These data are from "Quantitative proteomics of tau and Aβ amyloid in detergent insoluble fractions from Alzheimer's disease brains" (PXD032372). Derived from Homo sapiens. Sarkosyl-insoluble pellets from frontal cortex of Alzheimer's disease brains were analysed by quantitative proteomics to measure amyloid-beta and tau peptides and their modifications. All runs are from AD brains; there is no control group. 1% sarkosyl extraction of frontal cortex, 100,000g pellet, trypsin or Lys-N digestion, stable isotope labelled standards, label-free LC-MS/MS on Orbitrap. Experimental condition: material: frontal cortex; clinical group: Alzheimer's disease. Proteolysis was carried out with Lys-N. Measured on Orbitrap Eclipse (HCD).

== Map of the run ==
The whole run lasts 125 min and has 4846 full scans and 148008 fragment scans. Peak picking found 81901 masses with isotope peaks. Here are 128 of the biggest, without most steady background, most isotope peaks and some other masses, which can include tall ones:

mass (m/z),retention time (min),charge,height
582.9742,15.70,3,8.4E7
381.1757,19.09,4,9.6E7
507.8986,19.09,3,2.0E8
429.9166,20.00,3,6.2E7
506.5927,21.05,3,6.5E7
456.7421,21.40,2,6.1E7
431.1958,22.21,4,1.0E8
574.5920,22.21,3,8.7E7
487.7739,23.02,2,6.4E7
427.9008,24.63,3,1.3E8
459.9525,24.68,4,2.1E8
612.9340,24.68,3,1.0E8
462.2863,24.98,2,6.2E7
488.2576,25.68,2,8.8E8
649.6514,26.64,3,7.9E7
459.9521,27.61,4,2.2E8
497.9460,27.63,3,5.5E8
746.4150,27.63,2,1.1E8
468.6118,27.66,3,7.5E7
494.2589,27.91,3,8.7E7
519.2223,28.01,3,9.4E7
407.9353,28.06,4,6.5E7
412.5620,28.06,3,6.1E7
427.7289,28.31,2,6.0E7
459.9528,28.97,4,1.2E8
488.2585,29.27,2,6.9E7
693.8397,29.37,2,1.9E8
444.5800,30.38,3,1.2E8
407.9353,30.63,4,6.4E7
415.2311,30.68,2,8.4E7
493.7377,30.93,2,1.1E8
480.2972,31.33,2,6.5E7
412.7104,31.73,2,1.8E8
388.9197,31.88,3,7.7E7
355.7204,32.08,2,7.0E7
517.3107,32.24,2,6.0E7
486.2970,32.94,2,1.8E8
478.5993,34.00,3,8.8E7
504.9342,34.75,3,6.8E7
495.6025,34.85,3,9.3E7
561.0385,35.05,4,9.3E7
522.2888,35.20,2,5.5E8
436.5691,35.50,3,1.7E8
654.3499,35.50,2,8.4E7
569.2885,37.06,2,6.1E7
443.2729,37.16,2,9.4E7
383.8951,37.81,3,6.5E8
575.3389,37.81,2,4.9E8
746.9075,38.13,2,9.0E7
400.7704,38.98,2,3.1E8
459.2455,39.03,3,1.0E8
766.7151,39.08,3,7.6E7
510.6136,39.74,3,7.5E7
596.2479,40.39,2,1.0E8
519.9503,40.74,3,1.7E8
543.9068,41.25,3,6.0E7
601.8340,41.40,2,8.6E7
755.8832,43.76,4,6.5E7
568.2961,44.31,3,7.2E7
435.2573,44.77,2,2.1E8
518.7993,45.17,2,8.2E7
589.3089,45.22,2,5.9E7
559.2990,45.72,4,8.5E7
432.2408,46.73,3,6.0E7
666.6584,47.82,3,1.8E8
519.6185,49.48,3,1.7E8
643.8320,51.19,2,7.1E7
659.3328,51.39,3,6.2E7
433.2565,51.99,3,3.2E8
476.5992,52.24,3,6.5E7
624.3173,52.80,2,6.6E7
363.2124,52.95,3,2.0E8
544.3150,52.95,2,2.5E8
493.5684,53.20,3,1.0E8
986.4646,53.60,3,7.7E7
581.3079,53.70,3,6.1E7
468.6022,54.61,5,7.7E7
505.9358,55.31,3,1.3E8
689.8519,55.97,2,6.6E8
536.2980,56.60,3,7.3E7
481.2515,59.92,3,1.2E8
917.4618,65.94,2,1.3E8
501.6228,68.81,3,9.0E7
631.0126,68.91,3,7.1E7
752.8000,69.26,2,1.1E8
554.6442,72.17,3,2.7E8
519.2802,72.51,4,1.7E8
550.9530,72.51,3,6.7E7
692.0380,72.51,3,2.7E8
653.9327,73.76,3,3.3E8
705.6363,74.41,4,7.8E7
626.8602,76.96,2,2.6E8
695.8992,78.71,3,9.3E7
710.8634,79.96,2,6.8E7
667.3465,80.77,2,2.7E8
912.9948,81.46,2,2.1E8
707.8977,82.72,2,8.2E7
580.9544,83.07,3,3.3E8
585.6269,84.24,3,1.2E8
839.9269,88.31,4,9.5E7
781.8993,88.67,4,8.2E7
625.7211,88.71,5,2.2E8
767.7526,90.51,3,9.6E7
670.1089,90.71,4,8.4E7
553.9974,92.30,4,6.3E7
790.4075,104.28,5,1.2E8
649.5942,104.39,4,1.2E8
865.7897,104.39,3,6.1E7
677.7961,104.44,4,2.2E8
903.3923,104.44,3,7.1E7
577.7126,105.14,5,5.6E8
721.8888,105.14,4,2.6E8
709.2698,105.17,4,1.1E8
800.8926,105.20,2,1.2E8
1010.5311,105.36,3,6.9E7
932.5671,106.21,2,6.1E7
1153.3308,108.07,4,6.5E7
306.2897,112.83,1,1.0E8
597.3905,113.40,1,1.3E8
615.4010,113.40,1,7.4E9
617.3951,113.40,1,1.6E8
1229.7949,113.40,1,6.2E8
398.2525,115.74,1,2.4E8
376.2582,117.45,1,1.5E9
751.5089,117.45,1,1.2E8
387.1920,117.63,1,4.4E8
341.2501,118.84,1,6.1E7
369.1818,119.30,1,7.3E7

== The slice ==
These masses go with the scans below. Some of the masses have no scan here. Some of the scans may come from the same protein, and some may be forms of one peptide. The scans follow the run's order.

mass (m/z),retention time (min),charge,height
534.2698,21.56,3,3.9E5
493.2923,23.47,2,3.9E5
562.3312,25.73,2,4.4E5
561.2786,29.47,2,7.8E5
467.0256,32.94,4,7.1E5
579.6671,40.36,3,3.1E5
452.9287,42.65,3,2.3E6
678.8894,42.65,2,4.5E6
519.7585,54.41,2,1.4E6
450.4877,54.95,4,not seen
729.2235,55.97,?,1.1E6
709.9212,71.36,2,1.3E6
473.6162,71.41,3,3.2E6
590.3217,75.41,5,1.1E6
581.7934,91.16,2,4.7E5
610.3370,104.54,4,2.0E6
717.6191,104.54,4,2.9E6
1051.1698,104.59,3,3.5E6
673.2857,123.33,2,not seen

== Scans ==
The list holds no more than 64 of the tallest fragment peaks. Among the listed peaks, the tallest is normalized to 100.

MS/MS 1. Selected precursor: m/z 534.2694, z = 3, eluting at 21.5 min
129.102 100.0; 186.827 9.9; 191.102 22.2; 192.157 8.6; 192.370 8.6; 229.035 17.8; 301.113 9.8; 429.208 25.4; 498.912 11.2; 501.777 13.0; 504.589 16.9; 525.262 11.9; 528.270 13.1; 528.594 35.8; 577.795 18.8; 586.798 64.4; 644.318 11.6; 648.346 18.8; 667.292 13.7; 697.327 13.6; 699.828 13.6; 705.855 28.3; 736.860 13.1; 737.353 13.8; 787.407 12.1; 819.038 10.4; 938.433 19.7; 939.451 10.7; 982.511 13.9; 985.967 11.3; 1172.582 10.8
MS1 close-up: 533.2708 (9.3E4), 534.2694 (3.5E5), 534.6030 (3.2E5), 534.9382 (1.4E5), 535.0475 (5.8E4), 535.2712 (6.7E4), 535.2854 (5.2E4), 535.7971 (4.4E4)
First choice: KGQDPLADRGEKDTA
Confidence: 0.90
Peak labels:
| m/z | ion |
|---|---|
| 586.798 | y11²⁺ |
| 528.594 | precursor-NH3³⁺ |
| 705.855 | b13²⁺ |
| 429.208 | b4 |
| 191.102 | y2 |
| 648.346 | b12²⁺ |
| 577.795 | y11-H2O²⁺ |
| 697.327 | b13-NH3²⁺ |
| 699.828 | y13-NH3²⁺ |
| 528.270 | precursor-H2O³⁺ |
| 736.860 | y14²⁺ |
| 644.318 | y12²⁺ |
| 1172.582 | y11 |
| 301.113 | int(GQD) |

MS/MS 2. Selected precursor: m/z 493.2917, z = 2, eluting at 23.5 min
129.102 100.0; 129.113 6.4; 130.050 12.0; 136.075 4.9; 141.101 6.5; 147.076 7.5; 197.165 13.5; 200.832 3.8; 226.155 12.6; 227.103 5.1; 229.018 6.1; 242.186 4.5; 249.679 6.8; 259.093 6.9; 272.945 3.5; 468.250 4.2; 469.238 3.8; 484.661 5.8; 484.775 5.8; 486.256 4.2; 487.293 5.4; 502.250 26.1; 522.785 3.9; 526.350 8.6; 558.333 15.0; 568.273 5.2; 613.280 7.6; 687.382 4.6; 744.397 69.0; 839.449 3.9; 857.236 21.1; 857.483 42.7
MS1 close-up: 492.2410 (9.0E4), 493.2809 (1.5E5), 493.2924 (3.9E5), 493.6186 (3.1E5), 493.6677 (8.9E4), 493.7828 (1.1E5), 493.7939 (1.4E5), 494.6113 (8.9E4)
First choice: KLGEAAVRAA
Confidence: 0.99
Peak labels:
| m/z | ion |
|---|---|
| 744.397 | y8 |
| 857.483 | y9 |
| 558.333 | y6 |
| 129.113 | immonium R |
| 484.775 | precursor-NH3²⁺ |
| 487.293 | y5 |
| 687.382 | y7 |
| 242.186 | b2 |

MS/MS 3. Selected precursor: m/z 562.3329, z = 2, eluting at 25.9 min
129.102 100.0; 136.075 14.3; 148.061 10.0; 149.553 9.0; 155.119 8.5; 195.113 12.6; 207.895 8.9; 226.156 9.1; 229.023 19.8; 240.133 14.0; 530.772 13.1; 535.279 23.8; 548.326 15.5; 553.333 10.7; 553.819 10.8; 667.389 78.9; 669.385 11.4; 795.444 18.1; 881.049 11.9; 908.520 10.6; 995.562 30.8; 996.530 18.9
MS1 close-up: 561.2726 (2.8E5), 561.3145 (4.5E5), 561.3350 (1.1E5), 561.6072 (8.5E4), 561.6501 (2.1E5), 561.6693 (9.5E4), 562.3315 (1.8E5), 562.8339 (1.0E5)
First choice: KSLQPLAPRN
Confidence: 0.90
Peak labels:
| m/z | ion |
|---|---|
| 667.389 | y6 |
| 995.562 | y9 |
| 795.444 | y7 |
| 553.819 | precursor-NH3²⁺ |
| 553.333 | precursor-H2O²⁺ |
| 908.520 | y8 |

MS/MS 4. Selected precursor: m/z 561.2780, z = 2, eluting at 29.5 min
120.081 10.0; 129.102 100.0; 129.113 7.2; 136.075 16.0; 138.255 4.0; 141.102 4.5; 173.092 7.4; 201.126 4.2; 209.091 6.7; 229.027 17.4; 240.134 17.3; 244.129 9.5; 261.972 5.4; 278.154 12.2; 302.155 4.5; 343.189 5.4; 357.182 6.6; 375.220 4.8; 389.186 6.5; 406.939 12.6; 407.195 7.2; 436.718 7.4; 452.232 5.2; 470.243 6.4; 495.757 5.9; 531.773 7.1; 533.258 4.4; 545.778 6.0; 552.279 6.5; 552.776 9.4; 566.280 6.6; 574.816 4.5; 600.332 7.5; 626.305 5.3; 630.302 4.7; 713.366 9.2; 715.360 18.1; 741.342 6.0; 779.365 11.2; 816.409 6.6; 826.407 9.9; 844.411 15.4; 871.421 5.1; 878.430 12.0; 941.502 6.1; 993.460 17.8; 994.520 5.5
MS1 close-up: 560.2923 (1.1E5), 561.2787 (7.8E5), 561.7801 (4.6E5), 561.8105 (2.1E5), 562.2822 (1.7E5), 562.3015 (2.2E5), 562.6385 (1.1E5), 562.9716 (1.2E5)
First choice: KDVGSLDEKM
Confidence: 0.99
Peak labels:
| m/z | ion |
|---|---|
| 715.360 | b7 |
| 993.460 | y9 |
| 844.411 | b8 |
| 278.154 | y2 |
| 878.430 | y8 |
| 779.365 | y7 |
| 826.407 | b8-H2O |
| 244.129 | b2 |
| 552.776 | precursor-NH3²⁺ |
| 600.332 | b6 |
| 407.195 | y3 |
| 816.409 | a8 |
| 552.279 | precursor-H2O²⁺ |
| 389.186 | y3-H2O |

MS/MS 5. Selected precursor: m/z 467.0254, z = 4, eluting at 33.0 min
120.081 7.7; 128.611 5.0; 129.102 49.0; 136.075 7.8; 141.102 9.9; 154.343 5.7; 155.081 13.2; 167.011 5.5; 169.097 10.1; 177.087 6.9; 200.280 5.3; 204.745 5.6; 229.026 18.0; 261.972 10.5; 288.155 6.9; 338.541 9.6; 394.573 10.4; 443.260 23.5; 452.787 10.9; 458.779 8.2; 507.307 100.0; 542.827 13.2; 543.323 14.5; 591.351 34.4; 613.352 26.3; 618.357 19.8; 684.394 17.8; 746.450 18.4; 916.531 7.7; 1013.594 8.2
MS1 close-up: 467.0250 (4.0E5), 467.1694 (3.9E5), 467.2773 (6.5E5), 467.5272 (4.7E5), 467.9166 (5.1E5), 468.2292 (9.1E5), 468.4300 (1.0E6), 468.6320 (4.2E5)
First choice: KIIEEAPAPGIKSEVRK
Confidence: 0.90
Peak labels:
| m/z | ion |
|---|---|
| 507.307 | y9²⁺ |
| 129.102 | y1-H2O |
| 591.351 | y11²⁺ |
| 613.352 | b5 |
| 618.357 | y5 |
| 746.450 | y6 |
| 684.394 | b6 |
| 543.323 | y10²⁺ 13C |
| 542.827 | y10²⁺ |
| 155.081 | int(PG) |
| 394.573 | y11³⁺ |
| 169.097 | int(AP) |
| 141.102 | int(AP-CO) |
| 338.541 | y9³⁺ |
| 1013.594 | y9 |
| 458.779 | y8²⁺ |

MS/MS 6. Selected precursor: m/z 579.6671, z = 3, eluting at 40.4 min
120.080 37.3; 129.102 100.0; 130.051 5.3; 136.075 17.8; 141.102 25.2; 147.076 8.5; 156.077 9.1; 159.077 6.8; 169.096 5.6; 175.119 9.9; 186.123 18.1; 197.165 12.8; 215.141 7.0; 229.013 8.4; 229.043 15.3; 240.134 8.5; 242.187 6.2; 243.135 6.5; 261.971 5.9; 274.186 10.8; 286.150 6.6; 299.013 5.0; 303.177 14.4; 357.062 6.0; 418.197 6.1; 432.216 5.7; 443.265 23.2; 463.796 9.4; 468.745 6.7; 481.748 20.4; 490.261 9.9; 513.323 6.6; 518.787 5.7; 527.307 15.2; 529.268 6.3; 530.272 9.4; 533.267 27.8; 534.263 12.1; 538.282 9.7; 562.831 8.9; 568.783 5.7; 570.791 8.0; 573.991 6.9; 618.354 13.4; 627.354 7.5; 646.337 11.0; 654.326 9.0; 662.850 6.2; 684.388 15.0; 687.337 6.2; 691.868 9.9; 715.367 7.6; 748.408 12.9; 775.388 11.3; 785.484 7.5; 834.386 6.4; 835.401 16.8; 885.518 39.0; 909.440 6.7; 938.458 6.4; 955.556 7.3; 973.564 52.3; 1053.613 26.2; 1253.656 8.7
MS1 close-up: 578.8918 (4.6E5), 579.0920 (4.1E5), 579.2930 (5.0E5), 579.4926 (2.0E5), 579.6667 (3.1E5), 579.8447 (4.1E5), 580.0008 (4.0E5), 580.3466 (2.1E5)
Compared with scan 5, this peptide measures about 128.09 Da lighter. Shared peaks include that scan's b6. Shifted by that mass, divided by the ion's charge: that scan's y5 to 490.261 (y4 here), y6 to 618.354 (y5 here), y9 to 885.518 (y8 here), y9²⁺ to 443.265 (y8²⁺ here), y11²⁺ to 527.307 (y10²⁺ here).
First choice: KIIEEAPAPGIKSEVR
Confidence: 0.99
Peak labels:
| m/z | ion |
|---|---|
| 885.518 | y8 |
| 1053.613 | y10 |
| 443.265 | y8²⁺ |
| 527.307 | y10²⁺ |
| 684.388 | b6 |
| 618.354 | y5 |
| 748.408 | y14²⁺ |
| 274.186 | y2 |
| 490.261 | y4 |
| 175.119 | y1 |
| 691.868 | y13²⁺ |
| 562.831 | y11²⁺ |
| 240.134 | int(APA) |
| 627.354 | y12²⁺ |
| 573.991 | precursor-NH3³⁺ |
| 242.187 | b2 |
| 518.787 | y10-NH3²⁺ |

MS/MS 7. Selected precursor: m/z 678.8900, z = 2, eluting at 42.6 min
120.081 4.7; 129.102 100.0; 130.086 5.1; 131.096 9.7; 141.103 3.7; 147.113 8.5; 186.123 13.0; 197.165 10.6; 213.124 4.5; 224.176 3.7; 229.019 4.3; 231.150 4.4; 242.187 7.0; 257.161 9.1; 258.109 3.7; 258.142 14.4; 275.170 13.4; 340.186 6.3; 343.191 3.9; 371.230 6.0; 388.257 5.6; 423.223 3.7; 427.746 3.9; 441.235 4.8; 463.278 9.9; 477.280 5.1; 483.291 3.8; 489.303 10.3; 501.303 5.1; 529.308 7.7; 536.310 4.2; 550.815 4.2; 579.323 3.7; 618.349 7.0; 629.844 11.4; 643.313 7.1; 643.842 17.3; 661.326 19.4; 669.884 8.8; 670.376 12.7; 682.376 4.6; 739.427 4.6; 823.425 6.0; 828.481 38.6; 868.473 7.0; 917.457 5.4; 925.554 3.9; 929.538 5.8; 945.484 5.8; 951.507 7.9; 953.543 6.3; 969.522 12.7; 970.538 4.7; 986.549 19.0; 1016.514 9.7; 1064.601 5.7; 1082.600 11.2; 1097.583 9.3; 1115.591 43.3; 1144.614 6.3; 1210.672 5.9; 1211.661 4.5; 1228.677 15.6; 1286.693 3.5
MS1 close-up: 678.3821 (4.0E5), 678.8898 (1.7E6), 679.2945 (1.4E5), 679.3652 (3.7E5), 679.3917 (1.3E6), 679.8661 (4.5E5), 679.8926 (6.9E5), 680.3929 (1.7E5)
First choice: KIEGTPLETIQK
Confidence: 0.99
Peak labels:
| m/z | ion |
|---|---|
| 129.102 | y1-H2O |
| 1115.591 | y10 |
| 828.481 | y7 |
| 986.549 | y9 |
| 1228.677 | y11 |
| 258.142 | y2-NH3 |
| 275.170 | y2 |
| 969.522 | b9 |
| 670.376 | precursor-NH3²⁺ |
| 1082.600 | b10 |
| 489.303 | y4 |
| 1097.583 | y10-H2O |
| 257.161 | y2-H2O |
| 669.884 | precursor-H2O²⁺ |
| 147.113 | y1 |
| 951.507 | b9-H2O |
| 618.349 | y5 |
| 242.187 | b2 |
| 868.473 | b8 |
| 340.186 | int(PLE) |
| 371.230 | b3 |
| 1210.672 | b11 |
| 929.538 | y8 |
| 1064.601 | b10-H2O |
| 388.257 | y3 |
| 130.086 | y1-NH3 |
| 441.235 | int(TPLE) |
| 682.376 | int(PLETIQ) |
| 739.427 | b7 |
| 1211.661 | y11-NH3 |
| 224.176 | b2-H2O |

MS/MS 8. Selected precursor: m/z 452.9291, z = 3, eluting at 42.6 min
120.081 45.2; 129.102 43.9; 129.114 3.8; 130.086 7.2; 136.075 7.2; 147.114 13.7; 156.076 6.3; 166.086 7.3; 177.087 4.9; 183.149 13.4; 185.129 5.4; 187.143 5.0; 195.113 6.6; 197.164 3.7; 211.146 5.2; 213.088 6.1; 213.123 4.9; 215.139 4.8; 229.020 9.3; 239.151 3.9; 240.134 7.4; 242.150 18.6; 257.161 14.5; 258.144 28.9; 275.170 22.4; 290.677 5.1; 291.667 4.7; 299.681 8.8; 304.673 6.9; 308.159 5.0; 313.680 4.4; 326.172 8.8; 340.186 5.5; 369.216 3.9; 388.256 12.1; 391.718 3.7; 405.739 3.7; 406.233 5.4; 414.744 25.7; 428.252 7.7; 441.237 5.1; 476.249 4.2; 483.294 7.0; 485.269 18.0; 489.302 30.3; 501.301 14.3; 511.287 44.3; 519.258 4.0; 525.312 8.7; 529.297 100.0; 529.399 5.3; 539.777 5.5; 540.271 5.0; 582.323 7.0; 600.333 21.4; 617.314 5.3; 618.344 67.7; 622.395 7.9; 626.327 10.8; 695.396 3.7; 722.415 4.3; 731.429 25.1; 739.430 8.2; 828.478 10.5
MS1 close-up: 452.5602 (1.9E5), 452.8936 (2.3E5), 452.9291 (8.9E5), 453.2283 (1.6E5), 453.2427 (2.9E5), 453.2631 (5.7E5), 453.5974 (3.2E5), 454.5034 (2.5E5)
Same neutral mass as scan 7, in a different charge state and at about the same time. The peaks in common include that scan's b7, y1, y2, y3, y4, y5 and y7.
First choice: KIEGTPLETIQK
Confidence: 0.99
Peak labels:
| m/z | ion |
|---|---|
| 529.297 | b5 |
| 618.344 | y5 |
| 511.287 | b5-H2O |
| 129.102 | y1-H2O |
| 489.302 | y4 |
| 258.144 | y2-NH3 |
| 414.744 | y7²⁺ |
| 731.429 | y6 |
| 275.170 | y2 |
| 600.333 | y5-H2O |
| 242.150 | int(IQ) |
| 485.269 | b9²⁺ |
| 257.161 | y2-H2O |
| 501.301 | a5 |
| 147.114 | y1 |
| 388.256 | y3 |
| 828.478 | y7 |
| 739.430 | b7 |
| 428.252 | b4 |
| 130.086 | y1-NH3 |
| 304.673 | b6-H2O²⁺ |
| 340.186 | int(PLE) |
| 406.233 | y7-NH3²⁺ |
| 441.237 | int(TPLE) |
| 187.143 | int(TI-CO) |
| 215.139 | int(TI) |
| 313.680 | b6²⁺ |
| 722.415 | b7-NH3 |
| 369.216 | int(GTPL) |
| 405.739 | y7-H2O²⁺ |

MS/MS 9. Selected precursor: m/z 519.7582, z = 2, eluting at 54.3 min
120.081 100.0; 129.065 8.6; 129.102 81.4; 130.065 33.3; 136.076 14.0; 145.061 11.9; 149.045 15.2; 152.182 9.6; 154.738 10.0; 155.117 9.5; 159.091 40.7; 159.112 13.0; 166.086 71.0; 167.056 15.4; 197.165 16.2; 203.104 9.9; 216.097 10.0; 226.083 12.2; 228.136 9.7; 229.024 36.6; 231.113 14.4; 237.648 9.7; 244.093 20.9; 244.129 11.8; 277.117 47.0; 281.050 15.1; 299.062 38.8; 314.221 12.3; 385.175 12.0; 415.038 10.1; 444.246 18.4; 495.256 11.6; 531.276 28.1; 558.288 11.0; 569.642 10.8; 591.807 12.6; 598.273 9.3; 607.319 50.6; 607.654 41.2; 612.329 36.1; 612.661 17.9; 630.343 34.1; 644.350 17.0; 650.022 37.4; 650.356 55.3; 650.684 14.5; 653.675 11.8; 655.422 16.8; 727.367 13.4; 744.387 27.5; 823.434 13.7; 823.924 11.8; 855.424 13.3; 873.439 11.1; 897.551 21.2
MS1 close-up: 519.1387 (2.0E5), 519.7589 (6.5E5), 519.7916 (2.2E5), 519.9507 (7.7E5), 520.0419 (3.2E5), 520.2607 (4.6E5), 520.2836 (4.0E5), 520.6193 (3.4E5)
First choice: KDSLSVNEF
Confidence: 0.99
Peak labels:
| m/z | ion |
|---|---|
| 120.081 | immonium F |
| 166.086 | y1 |
| 277.117 | y2-H2O |
| 612.329 | b6-H2O |
| 630.343 | b6 |
| 531.276 | b5 |
| 744.387 | b7 |
| 444.246 | b4 |
| 727.367 | b7-NH3 |
| 855.424 | b8-H2O |
| 244.129 | b2 |

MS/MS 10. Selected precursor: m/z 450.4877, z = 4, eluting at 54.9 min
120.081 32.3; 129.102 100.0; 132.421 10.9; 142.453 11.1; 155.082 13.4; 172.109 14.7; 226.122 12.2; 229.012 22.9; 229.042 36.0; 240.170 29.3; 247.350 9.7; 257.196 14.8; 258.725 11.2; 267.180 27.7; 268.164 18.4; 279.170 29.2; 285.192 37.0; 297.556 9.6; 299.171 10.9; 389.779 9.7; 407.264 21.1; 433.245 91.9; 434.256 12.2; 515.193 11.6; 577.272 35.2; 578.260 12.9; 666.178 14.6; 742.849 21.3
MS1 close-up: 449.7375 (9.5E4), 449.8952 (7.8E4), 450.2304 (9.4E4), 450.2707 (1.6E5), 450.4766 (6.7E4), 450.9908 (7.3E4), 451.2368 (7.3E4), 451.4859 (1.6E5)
First choice: KKLYC[Carbamidomethyl]KYDYEKLF at M+1
Confidence: 0.80
Peak labels:
| m/z | ion |
|---|---|
| 129.102 | b2²⁺ |
| 120.081 | immonium F |
| 240.170 | b2-NH3 |
| 279.170 | y2 |
| 407.264 | y3 |
| 257.196 | b2 |

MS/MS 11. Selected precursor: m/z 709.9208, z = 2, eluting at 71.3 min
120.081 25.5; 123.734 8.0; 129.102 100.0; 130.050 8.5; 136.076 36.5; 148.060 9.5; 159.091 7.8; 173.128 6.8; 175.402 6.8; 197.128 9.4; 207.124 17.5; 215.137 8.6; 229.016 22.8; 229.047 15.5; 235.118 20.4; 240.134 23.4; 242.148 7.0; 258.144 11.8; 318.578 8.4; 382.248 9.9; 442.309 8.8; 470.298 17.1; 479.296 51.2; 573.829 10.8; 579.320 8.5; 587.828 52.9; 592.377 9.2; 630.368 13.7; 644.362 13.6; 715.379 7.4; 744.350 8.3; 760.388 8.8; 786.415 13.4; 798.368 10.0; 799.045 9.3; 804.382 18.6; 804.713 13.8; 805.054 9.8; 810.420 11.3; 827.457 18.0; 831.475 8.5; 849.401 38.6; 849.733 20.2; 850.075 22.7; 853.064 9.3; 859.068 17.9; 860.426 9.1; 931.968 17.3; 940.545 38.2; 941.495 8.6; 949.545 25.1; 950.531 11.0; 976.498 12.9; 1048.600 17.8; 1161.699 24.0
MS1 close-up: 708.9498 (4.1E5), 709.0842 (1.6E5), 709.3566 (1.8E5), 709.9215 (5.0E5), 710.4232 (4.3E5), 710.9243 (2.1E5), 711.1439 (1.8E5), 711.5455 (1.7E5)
First choice: KELVTQQLPHLL
Confidence: 0.99
Peak labels:
| m/z | ion |
|---|---|
| 587.828 | b10²⁺ |
| 479.296 | y4 |
| 940.545 | b8 |
| 949.545 | y8 |
| 1161.699 | y10 |
| 240.134 | b2-H2O |
| 827.457 | b7 |
| 1048.600 | y9 |
| 470.298 | b4 |
| 258.144 | b2 |
| 810.420 | b7-NH3 |
| 382.248 | y3 |
| 592.377 | y5 |
| 831.475 | y7-NH3 |
| 579.320 | b10-NH3²⁺ |

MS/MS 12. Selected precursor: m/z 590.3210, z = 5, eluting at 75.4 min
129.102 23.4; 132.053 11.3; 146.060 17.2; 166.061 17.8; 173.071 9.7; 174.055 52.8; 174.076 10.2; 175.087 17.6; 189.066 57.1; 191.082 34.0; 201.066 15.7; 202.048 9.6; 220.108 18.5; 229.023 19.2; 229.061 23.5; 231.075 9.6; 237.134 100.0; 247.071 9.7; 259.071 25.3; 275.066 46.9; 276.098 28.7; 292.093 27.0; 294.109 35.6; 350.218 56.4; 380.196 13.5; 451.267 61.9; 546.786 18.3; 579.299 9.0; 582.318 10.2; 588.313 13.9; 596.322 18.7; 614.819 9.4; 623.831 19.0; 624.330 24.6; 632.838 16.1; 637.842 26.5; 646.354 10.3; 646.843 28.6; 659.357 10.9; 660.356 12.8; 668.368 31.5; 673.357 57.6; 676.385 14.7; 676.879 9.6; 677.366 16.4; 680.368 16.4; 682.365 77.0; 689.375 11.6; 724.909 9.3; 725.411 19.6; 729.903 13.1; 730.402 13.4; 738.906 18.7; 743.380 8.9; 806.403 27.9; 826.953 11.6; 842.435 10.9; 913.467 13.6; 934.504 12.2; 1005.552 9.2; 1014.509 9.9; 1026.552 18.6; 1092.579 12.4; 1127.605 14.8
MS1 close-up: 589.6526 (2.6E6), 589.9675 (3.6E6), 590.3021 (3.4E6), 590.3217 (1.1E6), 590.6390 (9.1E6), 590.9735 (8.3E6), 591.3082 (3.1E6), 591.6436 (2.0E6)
First choice: KKFKQMTEAIGPSTIRDLAVAGPEMQV at M+2
Confidence: 0.60
Peak labels:
| m/z | ion |
|---|---|
| 682.365 | b18³⁺ |
| 129.102 | b2²⁺ |
| 546.786 | b9²⁺ |
| 680.368 | b12²⁺ |
| 1092.579 | b9 |
| 842.435 | y16²⁺ |
| 1014.509 | y10 |

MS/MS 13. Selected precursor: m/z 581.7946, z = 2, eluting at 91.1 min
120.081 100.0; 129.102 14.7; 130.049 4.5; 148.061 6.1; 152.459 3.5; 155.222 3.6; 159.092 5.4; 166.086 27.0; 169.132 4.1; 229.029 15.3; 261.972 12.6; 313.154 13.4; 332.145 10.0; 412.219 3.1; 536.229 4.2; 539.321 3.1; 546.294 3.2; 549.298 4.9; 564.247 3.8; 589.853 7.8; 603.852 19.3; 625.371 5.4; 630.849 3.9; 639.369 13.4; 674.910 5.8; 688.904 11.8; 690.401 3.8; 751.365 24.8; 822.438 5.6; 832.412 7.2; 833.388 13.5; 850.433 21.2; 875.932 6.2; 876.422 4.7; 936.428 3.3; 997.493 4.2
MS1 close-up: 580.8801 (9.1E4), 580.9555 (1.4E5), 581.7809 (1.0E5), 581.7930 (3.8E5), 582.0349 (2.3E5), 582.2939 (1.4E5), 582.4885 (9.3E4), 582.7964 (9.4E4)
First choice: KSVSFSDVFF
Confidence: 0.90
Peak labels:
| m/z | ion |
|---|---|
| 120.081 | immonium F |
| 166.086 | y1 |
| 751.365 | b7 |
| 850.433 | b8 |
| 833.388 | b8-NH3 |
| 313.154 | y2 |
| 832.412 | b8-H2O |
| 822.438 | a8 |
| 549.298 | b5 |
| 997.493 | b9 |
| 412.219 | y3 |

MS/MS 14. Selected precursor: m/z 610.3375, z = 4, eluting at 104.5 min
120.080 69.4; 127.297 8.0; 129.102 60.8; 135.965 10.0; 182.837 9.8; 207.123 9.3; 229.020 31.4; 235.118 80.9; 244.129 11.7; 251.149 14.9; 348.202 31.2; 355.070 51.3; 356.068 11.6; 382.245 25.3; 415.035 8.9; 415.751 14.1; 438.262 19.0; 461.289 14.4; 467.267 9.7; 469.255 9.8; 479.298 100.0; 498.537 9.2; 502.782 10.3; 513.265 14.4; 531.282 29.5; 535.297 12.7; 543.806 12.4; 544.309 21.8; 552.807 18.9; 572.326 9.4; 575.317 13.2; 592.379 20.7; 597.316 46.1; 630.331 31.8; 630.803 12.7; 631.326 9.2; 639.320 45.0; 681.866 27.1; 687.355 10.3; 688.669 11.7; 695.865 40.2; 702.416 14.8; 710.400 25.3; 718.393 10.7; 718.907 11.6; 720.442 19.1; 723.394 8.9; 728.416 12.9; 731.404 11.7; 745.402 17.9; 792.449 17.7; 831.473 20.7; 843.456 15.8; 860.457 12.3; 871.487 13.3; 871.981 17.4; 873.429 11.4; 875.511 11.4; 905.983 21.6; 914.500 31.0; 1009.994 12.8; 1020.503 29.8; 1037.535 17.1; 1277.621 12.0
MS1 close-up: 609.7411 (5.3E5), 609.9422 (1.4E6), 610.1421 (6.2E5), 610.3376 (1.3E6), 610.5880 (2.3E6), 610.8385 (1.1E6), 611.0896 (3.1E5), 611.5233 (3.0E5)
Relative to scan 11, this peptide measures about 1019.49 Da heavier. Recurring here: scan 11's y3, y4 and y5. Shifted by that mass: scan 11's b2 to 1277.621 (b11 here).
First choice: KDSLSVNEFKELVTQQLPHLL
Confidence: 0.99
Peak labels:
| m/z | ion |
|---|---|
| 479.298 | y4 |
| 120.080 | immonium F |
| 639.320 | b11²⁺ |
| 695.865 | b12²⁺ |
| 348.202 | int(LPH) |
| 1020.503 | b9 |
| 531.282 | b5 |
| 382.245 | y3 |
| 831.473 | y7-NH3 |
| 592.379 | y5 |
| 720.442 | y6 |
| 745.402 | b13²⁺ |
| 461.289 | y4-H2O |
| 513.265 | b5-H2O |
| 630.803 | b11-NH3²⁺ |
| 1277.621 | b11 |
| 244.129 | b2 |
| 873.429 | b8 |
| 687.355 | b12-NH3²⁺ |

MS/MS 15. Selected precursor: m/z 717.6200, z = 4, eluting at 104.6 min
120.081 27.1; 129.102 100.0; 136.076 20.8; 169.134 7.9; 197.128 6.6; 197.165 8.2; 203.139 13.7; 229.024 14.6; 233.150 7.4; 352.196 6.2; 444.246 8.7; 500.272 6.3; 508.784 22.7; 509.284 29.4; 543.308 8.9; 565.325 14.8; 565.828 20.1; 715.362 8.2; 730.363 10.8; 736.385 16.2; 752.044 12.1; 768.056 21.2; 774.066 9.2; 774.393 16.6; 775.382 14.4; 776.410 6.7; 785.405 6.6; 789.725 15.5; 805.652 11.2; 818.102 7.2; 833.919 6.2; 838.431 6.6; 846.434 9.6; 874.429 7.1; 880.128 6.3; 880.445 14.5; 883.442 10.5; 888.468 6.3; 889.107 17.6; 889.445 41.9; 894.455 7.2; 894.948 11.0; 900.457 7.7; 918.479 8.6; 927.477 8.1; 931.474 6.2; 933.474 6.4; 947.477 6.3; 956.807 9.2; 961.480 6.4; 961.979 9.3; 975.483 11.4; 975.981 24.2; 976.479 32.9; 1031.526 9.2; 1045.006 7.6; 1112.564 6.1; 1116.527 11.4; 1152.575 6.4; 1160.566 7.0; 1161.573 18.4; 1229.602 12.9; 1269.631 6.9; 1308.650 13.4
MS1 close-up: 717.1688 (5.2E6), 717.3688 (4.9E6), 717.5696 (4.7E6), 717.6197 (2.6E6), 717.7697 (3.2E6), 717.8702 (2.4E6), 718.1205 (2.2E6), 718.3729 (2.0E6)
First choice: KSLDVNQDSELKFNEYWRLIGELA
Confidence: 0.90
Peak labels:
| m/z | ion |
|---|---|
| 889.445 | b22³⁺ 13C |
| 120.081 | immonium F |
| 136.076 | immonium Y |
| 889.107 | b22³⁺ |
| 203.139 | y2 |
| 1229.602 | b11 |
| 1116.527 | b10 |
| 543.308 | b5 |
| 444.246 | b4 |
| 900.457 | b8 |
| 874.429 | b15²⁺ |
| 785.405 | b7 |

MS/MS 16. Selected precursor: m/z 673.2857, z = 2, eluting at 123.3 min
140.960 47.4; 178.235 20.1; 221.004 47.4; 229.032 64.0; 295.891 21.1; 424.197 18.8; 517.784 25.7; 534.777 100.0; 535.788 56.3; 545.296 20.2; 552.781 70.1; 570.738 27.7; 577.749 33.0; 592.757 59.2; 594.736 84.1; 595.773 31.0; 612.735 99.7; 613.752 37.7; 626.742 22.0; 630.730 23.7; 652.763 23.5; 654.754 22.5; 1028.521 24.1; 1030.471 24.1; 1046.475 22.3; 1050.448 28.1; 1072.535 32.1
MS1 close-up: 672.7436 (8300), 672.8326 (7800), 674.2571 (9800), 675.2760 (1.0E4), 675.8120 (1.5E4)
First choice: unidentified

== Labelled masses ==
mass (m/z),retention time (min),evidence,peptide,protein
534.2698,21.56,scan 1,KGQDPLADRGEKDTA,MVP
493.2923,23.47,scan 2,KLGEAAVRAA,MCCC1
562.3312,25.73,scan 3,KSLQPLAPRN,MVP
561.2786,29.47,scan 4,KDVGSLDEKM,S100A13
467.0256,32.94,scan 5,KIIEEAPAPGIKSEVRK,MCCC1
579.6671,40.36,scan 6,KIIEEAPAPGIKSEVR,MCCC1
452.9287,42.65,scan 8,KIEGTPLETIQK,NDUFB3
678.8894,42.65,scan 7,KIEGTPLETIQK,NDUFB3
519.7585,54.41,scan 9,KDSLSVNEF,S100A13
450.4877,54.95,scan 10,KKLYC[Carbamidomethyl]KYDYEKLF at M+1 (uncertain),-
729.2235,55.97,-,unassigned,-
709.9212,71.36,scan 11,KELVTQQLPHLL,S100A13
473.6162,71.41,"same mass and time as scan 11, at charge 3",KELVTQQLPHLL,S100A13
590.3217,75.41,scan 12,KKFKQMTEAIGPSTIRDLAVAGPEMQV at M+2 (uncertain),"MVP, if the peptide is right"
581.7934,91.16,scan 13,KSVSFSDVFF,NDUFB3
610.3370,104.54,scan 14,KDSLSVNEFKELVTQQLPHLL,S100A13
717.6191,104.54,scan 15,KSLDVNQDSELKFNEYWRLIGELA,S100A13
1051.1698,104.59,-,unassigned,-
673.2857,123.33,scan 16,unassigned,-

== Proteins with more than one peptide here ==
- Scans 1 and 3: 2 peptides of Major vault protein (MVP, Q14764). These scans cover residues 429-453 of its 893 residues. Scan 12 may belong here too.
- Scans 2, 5 and 6: 3 peptides of Methylcrotonoyl-CoA carboxylase subunit alpha, mitochondrial (MCCC1, Q96RQ3). These scans cover residues 284-310 of its 725 residues.
- Scans 4, 9, 11, 14 and 15: 5 peptides of Protein S100-A13 (S100A13, Q99584). These scans cover residues 30-84 of its 98 residues.
- Scans 7, 8 and 13: 2 peptides of NADH dehydrogenase [ubiquinone] 1 beta subcomplex subunit 3 (NDUFB3, O43676). These scans cover residues 23-34 and 59-68 of its 98 residues.